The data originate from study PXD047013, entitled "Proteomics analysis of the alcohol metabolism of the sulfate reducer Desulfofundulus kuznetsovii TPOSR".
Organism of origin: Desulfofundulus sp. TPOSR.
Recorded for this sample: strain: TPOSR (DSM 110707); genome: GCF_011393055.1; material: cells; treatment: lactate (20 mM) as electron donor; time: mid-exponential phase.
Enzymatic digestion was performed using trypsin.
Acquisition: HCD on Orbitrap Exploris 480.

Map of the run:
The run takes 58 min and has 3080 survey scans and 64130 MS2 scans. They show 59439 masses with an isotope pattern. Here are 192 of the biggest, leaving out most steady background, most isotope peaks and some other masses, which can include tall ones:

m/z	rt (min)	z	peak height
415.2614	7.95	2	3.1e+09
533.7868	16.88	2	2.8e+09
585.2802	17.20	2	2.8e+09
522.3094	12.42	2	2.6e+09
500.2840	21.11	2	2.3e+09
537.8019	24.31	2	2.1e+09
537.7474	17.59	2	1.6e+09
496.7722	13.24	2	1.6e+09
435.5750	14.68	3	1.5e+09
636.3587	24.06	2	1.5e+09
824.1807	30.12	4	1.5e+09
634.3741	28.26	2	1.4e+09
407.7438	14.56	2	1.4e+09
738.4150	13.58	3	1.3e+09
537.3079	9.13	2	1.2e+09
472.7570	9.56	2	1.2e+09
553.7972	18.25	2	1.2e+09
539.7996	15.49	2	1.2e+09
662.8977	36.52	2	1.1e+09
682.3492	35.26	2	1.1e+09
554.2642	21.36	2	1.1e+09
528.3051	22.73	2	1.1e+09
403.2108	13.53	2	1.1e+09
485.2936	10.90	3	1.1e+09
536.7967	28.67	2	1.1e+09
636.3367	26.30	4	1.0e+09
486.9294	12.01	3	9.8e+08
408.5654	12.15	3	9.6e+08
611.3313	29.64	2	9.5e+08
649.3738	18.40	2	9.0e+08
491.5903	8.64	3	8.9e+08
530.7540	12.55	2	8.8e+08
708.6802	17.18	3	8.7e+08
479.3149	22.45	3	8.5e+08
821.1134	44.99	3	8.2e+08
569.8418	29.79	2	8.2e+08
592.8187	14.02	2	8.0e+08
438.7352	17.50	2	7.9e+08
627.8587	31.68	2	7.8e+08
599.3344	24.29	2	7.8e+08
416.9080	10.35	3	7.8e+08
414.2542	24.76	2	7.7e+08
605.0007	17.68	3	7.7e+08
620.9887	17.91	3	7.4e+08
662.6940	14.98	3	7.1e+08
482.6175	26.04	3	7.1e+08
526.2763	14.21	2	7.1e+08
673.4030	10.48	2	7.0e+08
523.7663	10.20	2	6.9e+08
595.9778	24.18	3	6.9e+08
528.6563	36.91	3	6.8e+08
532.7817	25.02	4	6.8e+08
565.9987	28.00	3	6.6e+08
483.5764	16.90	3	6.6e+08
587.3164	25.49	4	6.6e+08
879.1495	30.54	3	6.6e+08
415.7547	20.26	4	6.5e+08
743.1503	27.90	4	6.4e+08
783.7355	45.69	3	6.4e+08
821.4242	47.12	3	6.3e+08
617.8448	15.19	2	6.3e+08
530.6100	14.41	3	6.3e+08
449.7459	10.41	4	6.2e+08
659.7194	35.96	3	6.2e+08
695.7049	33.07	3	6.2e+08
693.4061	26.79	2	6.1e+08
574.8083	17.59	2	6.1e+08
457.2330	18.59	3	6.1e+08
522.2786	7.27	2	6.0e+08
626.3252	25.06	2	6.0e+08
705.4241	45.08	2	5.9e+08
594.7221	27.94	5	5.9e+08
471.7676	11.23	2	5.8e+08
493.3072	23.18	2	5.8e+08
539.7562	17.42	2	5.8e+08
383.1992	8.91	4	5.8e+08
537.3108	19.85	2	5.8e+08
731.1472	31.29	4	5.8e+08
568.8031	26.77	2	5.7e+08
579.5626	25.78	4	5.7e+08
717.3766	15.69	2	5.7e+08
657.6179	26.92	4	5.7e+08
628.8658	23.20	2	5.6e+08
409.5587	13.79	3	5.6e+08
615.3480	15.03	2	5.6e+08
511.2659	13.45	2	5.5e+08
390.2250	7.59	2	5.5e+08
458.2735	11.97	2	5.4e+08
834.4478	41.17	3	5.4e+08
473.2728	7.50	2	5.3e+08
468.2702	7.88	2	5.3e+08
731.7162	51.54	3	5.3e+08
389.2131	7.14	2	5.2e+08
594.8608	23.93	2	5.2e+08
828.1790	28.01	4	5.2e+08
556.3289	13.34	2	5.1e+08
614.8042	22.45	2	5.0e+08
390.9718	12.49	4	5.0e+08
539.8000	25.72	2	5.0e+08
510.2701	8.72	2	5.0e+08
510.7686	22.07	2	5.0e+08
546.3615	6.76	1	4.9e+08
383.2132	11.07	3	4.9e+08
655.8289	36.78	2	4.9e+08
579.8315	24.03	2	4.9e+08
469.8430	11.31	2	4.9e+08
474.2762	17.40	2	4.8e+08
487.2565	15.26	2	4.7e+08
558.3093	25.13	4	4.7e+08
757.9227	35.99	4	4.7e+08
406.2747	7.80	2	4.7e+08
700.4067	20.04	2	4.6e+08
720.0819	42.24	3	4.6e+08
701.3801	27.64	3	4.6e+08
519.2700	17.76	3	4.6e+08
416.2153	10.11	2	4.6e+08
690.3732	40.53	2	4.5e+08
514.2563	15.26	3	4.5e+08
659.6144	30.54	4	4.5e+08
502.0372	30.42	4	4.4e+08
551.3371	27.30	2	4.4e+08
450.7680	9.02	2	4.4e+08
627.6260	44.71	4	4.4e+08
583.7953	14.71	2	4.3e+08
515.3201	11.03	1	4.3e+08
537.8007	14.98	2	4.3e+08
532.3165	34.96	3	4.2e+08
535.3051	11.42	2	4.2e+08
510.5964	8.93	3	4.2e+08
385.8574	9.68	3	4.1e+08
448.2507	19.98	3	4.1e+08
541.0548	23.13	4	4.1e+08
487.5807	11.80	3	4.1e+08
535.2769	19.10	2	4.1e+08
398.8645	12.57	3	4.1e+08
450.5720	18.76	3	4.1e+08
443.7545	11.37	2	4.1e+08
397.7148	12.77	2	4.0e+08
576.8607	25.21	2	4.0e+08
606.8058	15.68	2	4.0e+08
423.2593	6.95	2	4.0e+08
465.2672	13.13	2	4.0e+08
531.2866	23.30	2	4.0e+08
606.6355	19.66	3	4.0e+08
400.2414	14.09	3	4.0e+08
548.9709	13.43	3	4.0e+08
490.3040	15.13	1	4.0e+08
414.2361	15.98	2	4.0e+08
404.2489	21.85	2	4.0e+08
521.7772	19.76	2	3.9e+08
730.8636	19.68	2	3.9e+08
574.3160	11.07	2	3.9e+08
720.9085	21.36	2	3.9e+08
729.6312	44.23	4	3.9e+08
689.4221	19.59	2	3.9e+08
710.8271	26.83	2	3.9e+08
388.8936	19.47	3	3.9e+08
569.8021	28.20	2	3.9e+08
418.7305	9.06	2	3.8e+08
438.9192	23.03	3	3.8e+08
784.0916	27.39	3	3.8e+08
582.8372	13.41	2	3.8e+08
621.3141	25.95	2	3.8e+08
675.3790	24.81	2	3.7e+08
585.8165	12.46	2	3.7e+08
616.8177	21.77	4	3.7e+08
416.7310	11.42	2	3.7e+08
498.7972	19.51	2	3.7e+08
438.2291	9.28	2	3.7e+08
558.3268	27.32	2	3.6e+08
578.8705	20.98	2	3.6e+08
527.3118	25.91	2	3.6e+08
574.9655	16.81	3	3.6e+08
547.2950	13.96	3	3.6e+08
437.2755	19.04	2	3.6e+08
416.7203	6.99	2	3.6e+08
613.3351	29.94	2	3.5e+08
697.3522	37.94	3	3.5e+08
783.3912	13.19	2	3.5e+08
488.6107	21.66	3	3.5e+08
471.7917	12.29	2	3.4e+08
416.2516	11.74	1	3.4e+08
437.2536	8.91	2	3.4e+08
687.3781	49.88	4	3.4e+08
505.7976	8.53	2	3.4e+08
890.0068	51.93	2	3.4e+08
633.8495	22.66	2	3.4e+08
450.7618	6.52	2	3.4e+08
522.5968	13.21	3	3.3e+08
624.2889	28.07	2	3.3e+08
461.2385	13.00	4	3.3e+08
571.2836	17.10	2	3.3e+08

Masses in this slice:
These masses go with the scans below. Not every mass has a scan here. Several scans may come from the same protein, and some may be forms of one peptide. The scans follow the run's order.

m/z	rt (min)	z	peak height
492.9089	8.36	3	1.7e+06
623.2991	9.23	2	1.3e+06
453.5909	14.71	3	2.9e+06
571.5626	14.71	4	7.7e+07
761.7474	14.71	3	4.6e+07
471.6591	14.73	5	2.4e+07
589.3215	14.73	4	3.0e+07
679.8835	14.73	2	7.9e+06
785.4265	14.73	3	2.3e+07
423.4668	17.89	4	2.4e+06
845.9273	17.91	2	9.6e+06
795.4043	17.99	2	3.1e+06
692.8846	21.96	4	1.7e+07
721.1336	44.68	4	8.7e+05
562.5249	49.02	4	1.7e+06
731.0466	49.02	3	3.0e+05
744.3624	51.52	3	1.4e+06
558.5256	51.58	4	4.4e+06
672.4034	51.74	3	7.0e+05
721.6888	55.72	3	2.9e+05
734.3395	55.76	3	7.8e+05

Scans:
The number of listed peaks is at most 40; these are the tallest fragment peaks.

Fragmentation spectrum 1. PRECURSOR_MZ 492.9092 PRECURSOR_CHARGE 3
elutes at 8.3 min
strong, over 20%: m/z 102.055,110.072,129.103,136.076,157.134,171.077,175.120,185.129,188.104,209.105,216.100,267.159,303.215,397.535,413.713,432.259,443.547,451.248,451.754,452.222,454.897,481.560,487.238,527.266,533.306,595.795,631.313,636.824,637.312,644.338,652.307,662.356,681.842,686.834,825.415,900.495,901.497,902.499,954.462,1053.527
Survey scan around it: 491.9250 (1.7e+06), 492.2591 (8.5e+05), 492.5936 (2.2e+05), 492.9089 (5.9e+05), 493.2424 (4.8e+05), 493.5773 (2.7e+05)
What each peak is:
102.055	immonium E
110.072	immonium H
136.076	immonium Y
175.120	y(1)
188.104	a(2)
209.105	internal AH
216.100	b(2)
267.159	y(4)++
303.215	y(2)
397.535	y(9)+++
432.259	y(3)
454.897	y(11)+++
487.238	precursor-NH3+++
527.266	y(8)++
533.306	y(4)
595.795	y(9)++
631.313	y(10)++
644.338	y(5)-H2O
652.307	b(6)
662.356	y(5)
681.842	y(11)++
825.415	y(6)
954.462	y(7)
1053.527	y(8)
Call: NTAHVEYETEKR (high)

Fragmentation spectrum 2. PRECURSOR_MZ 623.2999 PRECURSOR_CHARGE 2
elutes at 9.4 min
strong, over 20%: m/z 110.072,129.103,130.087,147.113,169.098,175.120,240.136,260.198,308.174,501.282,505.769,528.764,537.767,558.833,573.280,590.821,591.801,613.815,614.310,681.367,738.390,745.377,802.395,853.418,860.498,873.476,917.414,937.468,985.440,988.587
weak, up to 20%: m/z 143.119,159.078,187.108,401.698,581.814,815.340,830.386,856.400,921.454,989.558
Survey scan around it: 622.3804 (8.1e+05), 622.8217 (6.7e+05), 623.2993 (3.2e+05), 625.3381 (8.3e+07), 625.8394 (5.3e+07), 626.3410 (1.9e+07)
What each peak is:
169.098	b(2)-H2O
175.120	y(1)
187.108	b(2)
240.136	b(3)-H2O
401.698	y(7)++
501.282	y(4)
681.367	y(6)-CH4SO
738.390	y(7)-CH4SO
745.377	y(6)
802.395	y(7)
853.418	y(8)-CH4SO
917.414	y(8)
Call: VSAADGPM(+15.99)PQTR (fairly high) or VSAADGP(+15.99)MPQTR (very low)

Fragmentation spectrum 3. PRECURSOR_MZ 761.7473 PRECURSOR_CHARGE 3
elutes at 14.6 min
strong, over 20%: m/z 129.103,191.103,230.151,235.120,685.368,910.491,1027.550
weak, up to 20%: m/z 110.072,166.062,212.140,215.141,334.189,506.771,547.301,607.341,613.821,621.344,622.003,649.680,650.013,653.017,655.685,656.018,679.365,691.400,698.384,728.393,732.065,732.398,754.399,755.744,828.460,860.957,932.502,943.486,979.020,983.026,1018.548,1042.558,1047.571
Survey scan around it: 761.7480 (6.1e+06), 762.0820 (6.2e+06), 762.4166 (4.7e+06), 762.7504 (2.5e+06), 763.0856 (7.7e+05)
What each peak is:
110.072	immonium H
191.103	y(2)
212.140	b(2)-H2O
230.151	b(2)
334.189	internal PHV
547.301	internal PHVNV
621.344	b(12)++
653.017	y(19)+++
685.368	y(20)+++
691.400	y(7)
728.393	b(14)++
754.399	y(15)++
755.744	precursor-H2O+++
828.460	y(8)
860.957	y(17)++
910.491	y(18)++
943.486	y(9)
979.020	y(19)++
1018.548	y(20)-H2O++
1027.550	y(20)++
1042.558	y(10)
Call: TKPHVNVGTIGHVDHGKTTLTA (fairly high)

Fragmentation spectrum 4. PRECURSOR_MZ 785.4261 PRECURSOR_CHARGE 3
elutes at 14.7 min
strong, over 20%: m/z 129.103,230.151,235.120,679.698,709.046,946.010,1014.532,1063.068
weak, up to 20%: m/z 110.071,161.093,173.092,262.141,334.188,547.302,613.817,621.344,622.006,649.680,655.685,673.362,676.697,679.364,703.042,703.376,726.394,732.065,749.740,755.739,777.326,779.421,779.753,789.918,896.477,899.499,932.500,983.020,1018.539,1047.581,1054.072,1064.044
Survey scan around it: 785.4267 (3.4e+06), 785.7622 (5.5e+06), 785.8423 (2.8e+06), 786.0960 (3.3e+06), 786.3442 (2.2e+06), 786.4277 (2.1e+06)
Relative to scan 3, this peptide measures about 71.04 Da heavier. The two peak together, so the shorter may have broken off the longer in the ion source. The peaks in common include that scan's b(2) and b(12)++. Shifted by that mass, divided by the ion's charge: that scan's y(2) to 262.141 (y(3) here), y(8) to 899.499 (y(9) here), y(9) to 1014.532 (y(10) here), y(15)++ to 789.918 (y(16)++ here), y(17)++ to 896.477 (y(18)++ here).
What each peak is:
110.071	immonium H
161.093	y(2)
230.151	b(2)
262.141	y(3)
334.188	internal PHV
547.302	internal PHVNV
621.344	b(12)++
676.697	y(20)+++
709.046	y(21)+++
779.421	precursor-H2O+++
779.753	precursor-NH3+++
789.918	y(16)++
896.477	y(18)++
899.499	y(9)
946.010	y(19)++
1014.532	y(10)
1054.072	y(21)-H2O++
1063.068	y(21)++
Call: TKPHVNVGTIGHVDHGKTTLTAA (fairly high)

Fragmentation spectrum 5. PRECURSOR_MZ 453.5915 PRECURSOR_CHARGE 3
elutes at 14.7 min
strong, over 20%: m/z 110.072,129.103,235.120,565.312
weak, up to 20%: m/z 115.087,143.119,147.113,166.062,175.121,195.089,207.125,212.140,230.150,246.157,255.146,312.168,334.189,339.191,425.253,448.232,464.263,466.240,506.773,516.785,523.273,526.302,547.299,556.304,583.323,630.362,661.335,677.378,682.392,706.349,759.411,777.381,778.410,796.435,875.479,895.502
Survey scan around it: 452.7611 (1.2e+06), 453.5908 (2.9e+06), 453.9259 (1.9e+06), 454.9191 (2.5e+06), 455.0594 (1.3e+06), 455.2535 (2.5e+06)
Relative to scan 3, the neutral mass is about 924.47 Da lighter. The two peak together, so the shorter may have broken off the longer in the ion source. Shared peaks include scan 3's b(2). Shifted by that mass, divided by the ion's charge: scan 3's y(19)++ to 516.785 (y(10)++ here), y(20)++ to 565.312 (y(11)++ here).
What each peak is:
110.072	immonium H
195.089	internal GH
207.125	internal PH-CO
212.140	b(2)-H2O
230.150	b(2)
235.120	internal PH
255.146	y(2)
312.168	y(3)
334.189	internal PHV
339.191	b(6)++
425.253	y(4)
448.232	internal PHVN
464.263	b(4)
516.785	y(10)++
526.302	y(5)
547.299	internal PHVNV
556.304	y(11)-H2O++
565.312	y(11)++
583.323	y(6)
677.378	b(6)
682.392	y(7)
796.435	y(8)
895.502	y(9)
Call: TKPHVNVGTIGHV (high)

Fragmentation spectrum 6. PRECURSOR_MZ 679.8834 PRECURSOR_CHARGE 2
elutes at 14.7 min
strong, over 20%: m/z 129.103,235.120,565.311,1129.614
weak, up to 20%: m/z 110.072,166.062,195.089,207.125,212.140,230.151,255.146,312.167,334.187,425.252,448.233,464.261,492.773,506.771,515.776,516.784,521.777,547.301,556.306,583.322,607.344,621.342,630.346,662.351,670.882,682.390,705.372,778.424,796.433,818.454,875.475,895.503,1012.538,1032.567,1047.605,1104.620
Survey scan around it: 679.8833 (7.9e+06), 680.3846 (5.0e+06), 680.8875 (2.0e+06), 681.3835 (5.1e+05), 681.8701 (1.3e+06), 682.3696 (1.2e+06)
Same neutral mass as scan 5, at another charge and at about the same time. Recurring here: that scan's y(3), y(4), y(6), y(7), y(8), y(9), y(10)++ and y(11)++.
What each peak is:
110.072	immonium H
195.089	internal GH
207.125	internal PH-CO
212.140	b(2)-H2O
230.151	b(2)
235.120	internal PH
255.146	y(2)
312.167	y(3)
334.187	internal PHV
425.252	y(4)
448.233	internal PHVN
464.261	b(4)
516.784	y(10)++
547.301	internal PHVNV
556.306	y(11)-H2O++
565.311	y(11)++
583.322	y(6)
621.342	b(12)++
670.882	precursor-H2O++
682.390	y(7)
778.424	y(8)-H2O
796.433	y(8)
895.503	y(9)
1032.567	y(10)
1047.605	b(10)
1104.620	b(11)
1129.614	y(11)
Call: TKPHVNVGTIGHV (high)

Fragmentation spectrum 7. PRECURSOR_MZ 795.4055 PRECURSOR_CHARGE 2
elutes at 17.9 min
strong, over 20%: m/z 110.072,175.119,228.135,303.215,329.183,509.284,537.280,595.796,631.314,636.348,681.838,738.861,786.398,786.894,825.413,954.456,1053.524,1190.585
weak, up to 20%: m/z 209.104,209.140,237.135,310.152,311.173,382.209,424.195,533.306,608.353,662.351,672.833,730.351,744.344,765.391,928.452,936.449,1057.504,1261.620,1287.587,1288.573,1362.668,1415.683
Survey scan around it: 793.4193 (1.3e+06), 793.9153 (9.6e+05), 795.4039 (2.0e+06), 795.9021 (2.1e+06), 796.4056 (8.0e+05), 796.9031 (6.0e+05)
Compared with scan 1, the neutral mass is about 113.09 Da heavier. Recurring here: scan 1's y(4), y(5), y(6), y(7), y(8), y(9)++, y(10)++ and y(11)++. Shifted by that mass: scan 1's b(2) to 329.183 (b(3) here), b(6) to 765.391 (b(7) here).
What each peak is:
110.072	immonium H
175.119	y(1)
209.104	internal AH
209.140	internal HV-CO
228.135	b(2)
237.135	internal HV
303.215	y(2)
310.152	internal TAH
311.173	b(3)-H2O
329.183	b(3)
382.209	b(4)-H2O
424.195	internal NTAH
509.284	a(5)
533.306	y(4)
537.280	b(5)
595.796	y(9)++
608.353	a(6)
631.314	y(10)++
636.348	b(6)
662.351	y(5)
672.833	y(11)-H2O++
681.838	y(11)++
730.351	y(12)-NH3++
738.861	y(12)++
765.391	b(7)
786.398	precursor-H2O++
786.894	precursor-NH3++
825.413	y(6)
928.452	b(8)
936.449	y(7)-H2O
954.456	y(7)
1053.524	y(8)
1057.504	b(9)
1190.585	y(9)
1261.620	y(10)
1287.587	b(11)
1362.668	y(11)
1415.683	b(12)
Call: INTAHVEYETEKR (high)

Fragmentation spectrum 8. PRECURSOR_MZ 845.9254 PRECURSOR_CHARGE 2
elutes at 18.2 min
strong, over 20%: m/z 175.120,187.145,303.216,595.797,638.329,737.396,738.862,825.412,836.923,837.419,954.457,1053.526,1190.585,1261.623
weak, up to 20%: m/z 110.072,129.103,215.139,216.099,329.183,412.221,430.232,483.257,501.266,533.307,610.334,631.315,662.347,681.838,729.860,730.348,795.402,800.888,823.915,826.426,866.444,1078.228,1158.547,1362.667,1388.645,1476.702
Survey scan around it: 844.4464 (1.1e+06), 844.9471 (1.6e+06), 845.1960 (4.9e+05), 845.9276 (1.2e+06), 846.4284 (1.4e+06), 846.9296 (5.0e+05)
Against scan 7, this peptide measures about 101.04 Da heavier. Recurring here: scan 7's y(8), y(9), y(9)++, y(10), y(10)++, y(11), y(11)++ and y(12)++. Moved by the same mass: that scan's b(2) to 329.183 (b(3) here), b(3) to 430.232 (b(4) here), b(5) to 638.329 (b(6) here), b(6) to 737.396 (b(7) here), b(7) to 866.444 (b(8) here).
What each peak is:
110.072	immonium H
175.120	y(1)
187.145	a(2)
215.139	b(2)
216.099	internal NT
303.216	y(2)
329.183	b(3)
412.221	b(4)-H2O
430.232	b(4)
483.257	b(5)-H2O
501.266	b(5)
533.307	y(4)
595.797	y(9)++
610.334	a(6)
631.315	y(10)++
638.329	b(6)
662.347	y(5)
681.838	y(11)++
729.860	y(12)-H2O++
730.348	y(12)-NH3++
737.396	b(7)
738.862	y(12)++
795.402	y(13)++
825.412	y(6)
836.923	precursor-H2O++
837.419	precursor-NH3++
866.444	b(8)
954.457	y(7)
1053.526	y(8)
1158.547	b(10)
1190.585	y(9)
1261.623	y(10)
1362.667	y(11)
1388.645	b(12)
1476.702	y(12)
Call: TINTAHVEYETEKR (high)

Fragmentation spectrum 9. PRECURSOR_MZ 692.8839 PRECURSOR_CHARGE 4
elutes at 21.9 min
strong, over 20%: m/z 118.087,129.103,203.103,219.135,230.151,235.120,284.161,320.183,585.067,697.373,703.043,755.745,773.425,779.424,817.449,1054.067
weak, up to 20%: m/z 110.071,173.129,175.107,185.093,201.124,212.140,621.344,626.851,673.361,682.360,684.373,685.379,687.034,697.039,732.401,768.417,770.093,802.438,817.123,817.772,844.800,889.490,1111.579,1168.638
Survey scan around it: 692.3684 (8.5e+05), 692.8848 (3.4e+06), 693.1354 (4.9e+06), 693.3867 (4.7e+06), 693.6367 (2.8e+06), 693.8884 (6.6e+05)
What each peak is:
110.071	immonium H
118.087	y(1)
175.107	internal TT-CO
185.093	internal TT-H2O
201.124	y(2)-H2O
203.103	internal TT
212.140	b(2)-H2O
219.135	y(2)
230.151	b(2)
235.120	internal PH
320.183	y(3)
621.344	b(12)++
755.745	b(22)+++
779.424	b(23)+++
817.123	b(24)+++
1168.638	b(23)++
Call: TKPHVNVGTIGHVDHGKTTLTAAITTV (fairly high)

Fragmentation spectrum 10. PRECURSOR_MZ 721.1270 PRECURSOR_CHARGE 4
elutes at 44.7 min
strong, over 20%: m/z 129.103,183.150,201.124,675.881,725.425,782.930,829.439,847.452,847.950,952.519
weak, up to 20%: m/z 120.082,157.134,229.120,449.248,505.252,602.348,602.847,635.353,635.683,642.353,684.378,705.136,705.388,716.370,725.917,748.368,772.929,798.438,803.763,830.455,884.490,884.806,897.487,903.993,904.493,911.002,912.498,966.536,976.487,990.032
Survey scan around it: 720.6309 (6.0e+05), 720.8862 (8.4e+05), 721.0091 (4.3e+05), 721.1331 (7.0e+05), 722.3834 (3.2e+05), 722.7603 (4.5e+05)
What each peak is:
120.082	immonium F
201.124	a(2)
229.120	b(2)
505.252	internal PFLM(+15.99)
602.348	y(12)++
602.847	y(12)++ iso1
635.353	y(18)+++
635.683	y(18)+++ iso1
675.881	y(13)++
716.370	b(6)
725.425	y(14)++
782.930	y(15)++
847.452	y(16)++
847.950	y(16)++ iso1
903.993	y(17)++
904.493	y(17)++ iso1
952.519	y(18)++
976.487	b(8)
Call: DIDKPFLM(+15.99)PIEDVFSITGRGTVVTGR via the M+2 peak (fairly high)

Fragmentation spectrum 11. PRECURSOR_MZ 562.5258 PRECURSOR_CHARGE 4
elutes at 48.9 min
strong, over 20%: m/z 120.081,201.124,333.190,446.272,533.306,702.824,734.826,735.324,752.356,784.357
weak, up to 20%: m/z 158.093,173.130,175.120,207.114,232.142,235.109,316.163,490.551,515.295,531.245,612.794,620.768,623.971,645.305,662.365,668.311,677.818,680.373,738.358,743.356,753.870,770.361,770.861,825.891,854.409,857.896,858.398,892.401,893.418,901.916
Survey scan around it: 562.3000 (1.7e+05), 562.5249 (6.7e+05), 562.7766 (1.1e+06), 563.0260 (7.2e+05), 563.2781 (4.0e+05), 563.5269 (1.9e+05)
What each peak is:
120.081	immonium F
158.093	y(1)-NH3
173.130	internal SI-CO
175.120	y(1)
201.124	internal SI
207.114	internal FS-CO
232.142	y(2)
235.109	internal FS
316.163	y(3)-NH3
333.190	y(3)
446.272	y(4)
515.295	y(5)-H2O
533.306	y(5)
612.794	b(10)++
662.365	y(6)-H2O
668.311	b(11)-H2O++
680.373	y(6)
734.826	b(12)++
735.324	b(12)++ iso1
784.357	b(13)++
857.896	b(14)++
858.398	b(14)++ iso1
892.401	b(15)-H2O++
Call: DIDKPFLM(+15.99)PIEDVFSITGR, carrying a calcium ion in place of two protons (+37.947 Da) at an undetermined site (very low)

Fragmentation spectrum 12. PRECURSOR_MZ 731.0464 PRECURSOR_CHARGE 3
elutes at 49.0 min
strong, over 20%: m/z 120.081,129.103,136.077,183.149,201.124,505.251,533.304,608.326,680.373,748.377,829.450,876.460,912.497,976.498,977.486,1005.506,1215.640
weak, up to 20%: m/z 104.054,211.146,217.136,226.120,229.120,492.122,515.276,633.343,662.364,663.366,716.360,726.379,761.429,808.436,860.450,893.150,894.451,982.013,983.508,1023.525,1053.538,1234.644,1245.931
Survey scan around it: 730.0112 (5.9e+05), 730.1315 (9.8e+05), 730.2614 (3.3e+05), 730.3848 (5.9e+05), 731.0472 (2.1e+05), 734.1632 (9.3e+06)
What each peak is: no ion series assigned
Call: no confident match

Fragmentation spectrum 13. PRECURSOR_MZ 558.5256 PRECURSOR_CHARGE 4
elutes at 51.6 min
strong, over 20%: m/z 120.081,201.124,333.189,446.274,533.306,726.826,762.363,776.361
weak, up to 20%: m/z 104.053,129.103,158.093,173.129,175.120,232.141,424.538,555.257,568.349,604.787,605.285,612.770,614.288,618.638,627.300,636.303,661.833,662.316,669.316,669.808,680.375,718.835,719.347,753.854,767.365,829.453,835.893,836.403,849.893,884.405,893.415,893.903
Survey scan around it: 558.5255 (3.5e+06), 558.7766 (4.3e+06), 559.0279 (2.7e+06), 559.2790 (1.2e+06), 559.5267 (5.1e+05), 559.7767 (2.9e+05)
What each peak is:
104.053	immonium M
120.081	immonium F
158.093	y(1)-NH3
175.120	y(1)
201.124	a(2)
232.141	y(2)
333.189	y(3)
446.274	y(4)
533.306	y(5)
627.300	y(11)-H2O++
636.303	y(11)++
669.316	b(11)++
680.375	y(6)
726.826	b(12)++
776.361	b(13)++
829.453	b(7)
849.893	b(14)++
884.405	b(15)-H2O++
893.415	b(15)++
Call: DIDKPFLMPIEDVFSITGR and a calcium ion in place of two protons (+37.947 Da), position not fixed by the fragments (fairly high)

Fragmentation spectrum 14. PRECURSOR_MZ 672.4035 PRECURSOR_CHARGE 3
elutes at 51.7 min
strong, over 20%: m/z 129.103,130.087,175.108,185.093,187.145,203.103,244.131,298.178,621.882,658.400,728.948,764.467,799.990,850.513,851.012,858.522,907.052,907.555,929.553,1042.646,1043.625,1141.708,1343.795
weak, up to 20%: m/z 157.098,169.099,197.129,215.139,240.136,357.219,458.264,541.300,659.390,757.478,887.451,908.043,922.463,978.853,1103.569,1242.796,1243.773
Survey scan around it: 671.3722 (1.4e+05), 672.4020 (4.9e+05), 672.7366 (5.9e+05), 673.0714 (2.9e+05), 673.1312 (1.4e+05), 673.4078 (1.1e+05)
What each peak is: no ion series assigned
Call: none found

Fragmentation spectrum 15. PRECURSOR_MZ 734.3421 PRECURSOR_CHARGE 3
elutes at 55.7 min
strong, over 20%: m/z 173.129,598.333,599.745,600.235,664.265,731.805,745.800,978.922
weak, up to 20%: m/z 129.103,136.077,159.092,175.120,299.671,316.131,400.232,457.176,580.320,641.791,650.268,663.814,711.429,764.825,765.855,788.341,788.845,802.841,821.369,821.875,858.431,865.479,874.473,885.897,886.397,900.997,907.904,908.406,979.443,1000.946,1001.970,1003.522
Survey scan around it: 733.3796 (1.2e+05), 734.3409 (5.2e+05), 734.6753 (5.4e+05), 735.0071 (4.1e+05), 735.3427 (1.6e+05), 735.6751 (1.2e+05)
What each peak is:
136.077	immonium Y
159.092	immonium W
173.129	a(2)
175.120	y(1)
299.671	y(5)++
316.131	internal WE
400.232	y(3)
580.320	y(5)-H2O
598.333	y(5)
874.473	y(7)
907.904	y(15)++
908.406	y(15)++ iso1
1000.946	y(16)++
1003.522	y(8)
Call: SIWELMDAVDEYIPTPQR plus a potassium ion in place of a proton (+37.956 Da), site not determined (low)

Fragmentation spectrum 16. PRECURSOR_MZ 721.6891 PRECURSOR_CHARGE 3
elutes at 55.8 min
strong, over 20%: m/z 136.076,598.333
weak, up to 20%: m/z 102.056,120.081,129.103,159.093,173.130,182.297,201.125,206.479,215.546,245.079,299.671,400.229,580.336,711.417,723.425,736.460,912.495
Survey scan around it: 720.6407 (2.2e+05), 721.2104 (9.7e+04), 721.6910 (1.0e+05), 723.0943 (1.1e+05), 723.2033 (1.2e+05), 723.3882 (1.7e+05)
What each peak is:
102.056	immonium E
136.076	immonium Y
159.093	immonium W
173.130	a(2)
201.125	b(2)
245.079	internal DE
299.671	y(5)++
400.229	y(3)
598.333	y(5)
711.417	y(6)
Call: SIWELMDAVDEYIPTPQR (low)

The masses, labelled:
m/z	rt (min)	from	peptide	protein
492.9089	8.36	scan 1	NTAHVEYETEKR	tuf
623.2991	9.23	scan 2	VSAADGPM(+15.99)PQTR (site uncertain)	tuf
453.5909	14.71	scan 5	TKPHVNVGTIGHV	tuf
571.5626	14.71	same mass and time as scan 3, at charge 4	TKPHVNVGTIGHVDHGKTTLTA	tuf
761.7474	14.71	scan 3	TKPHVNVGTIGHVDHGKTTLTA	tuf
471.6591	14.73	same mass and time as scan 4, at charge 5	TKPHVNVGTIGHVDHGKTTLTAA	tuf
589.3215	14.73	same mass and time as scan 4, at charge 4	TKPHVNVGTIGHVDHGKTTLTAA	tuf
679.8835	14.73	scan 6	TKPHVNVGTIGHV	tuf
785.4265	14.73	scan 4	TKPHVNVGTIGHVDHGKTTLTAA	tuf
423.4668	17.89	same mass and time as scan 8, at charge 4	TINTAHVEYETEKR	tuf
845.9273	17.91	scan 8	TINTAHVEYETEKR	tuf
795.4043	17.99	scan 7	INTAHVEYETEKR	tuf
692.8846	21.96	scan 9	TKPHVNVGTIGHVDHGKTTLTAAITTV	tuf
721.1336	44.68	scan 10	DIDKPFLM(+15.99)PIEDVFSITGRGTVVTGR via the M+2 peak	tuf
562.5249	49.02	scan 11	DIDKPFLM(+15.99)PIEDVFSITGR and a calcium ion in place of two protons (+37.947 Da), position not fixed by the fragments (only a guess)	tuf, if the peptide is right
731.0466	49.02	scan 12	unassigned	-
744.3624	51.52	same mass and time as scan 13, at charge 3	DIDKPFLMPIEDVFSITGR + a calcium ion in place of two protons (+37.947 Da) (site open)	tuf
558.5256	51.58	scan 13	DIDKPFLMPIEDVFSITGR plus a calcium ion in place of two protons (+37.947 Da), site not determined	tuf
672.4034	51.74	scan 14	unassigned	-
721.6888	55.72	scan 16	SIWELMDAVDEYIPTPQR (uncertain)	tuf, if the peptide is right
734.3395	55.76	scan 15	SIWELMDAVDEYIPTPQR + a potassium ion in place of a proton (+37.956 Da) (site open) (only a guess)	tuf, if the peptide is right

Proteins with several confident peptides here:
- Scans 1, 2, 3, 4, 5, 6, 7, 8, 9, 10 and 13: 10 peptides of Elongation factor Tu (tuf, A0A1M6M036, Desulfofundulus thermosubterraneus). These scans cover residues 9-35, 62-75, 106-117 and 211-236 of its 400 residues. Scans 11, 15 and 16 may belong here too.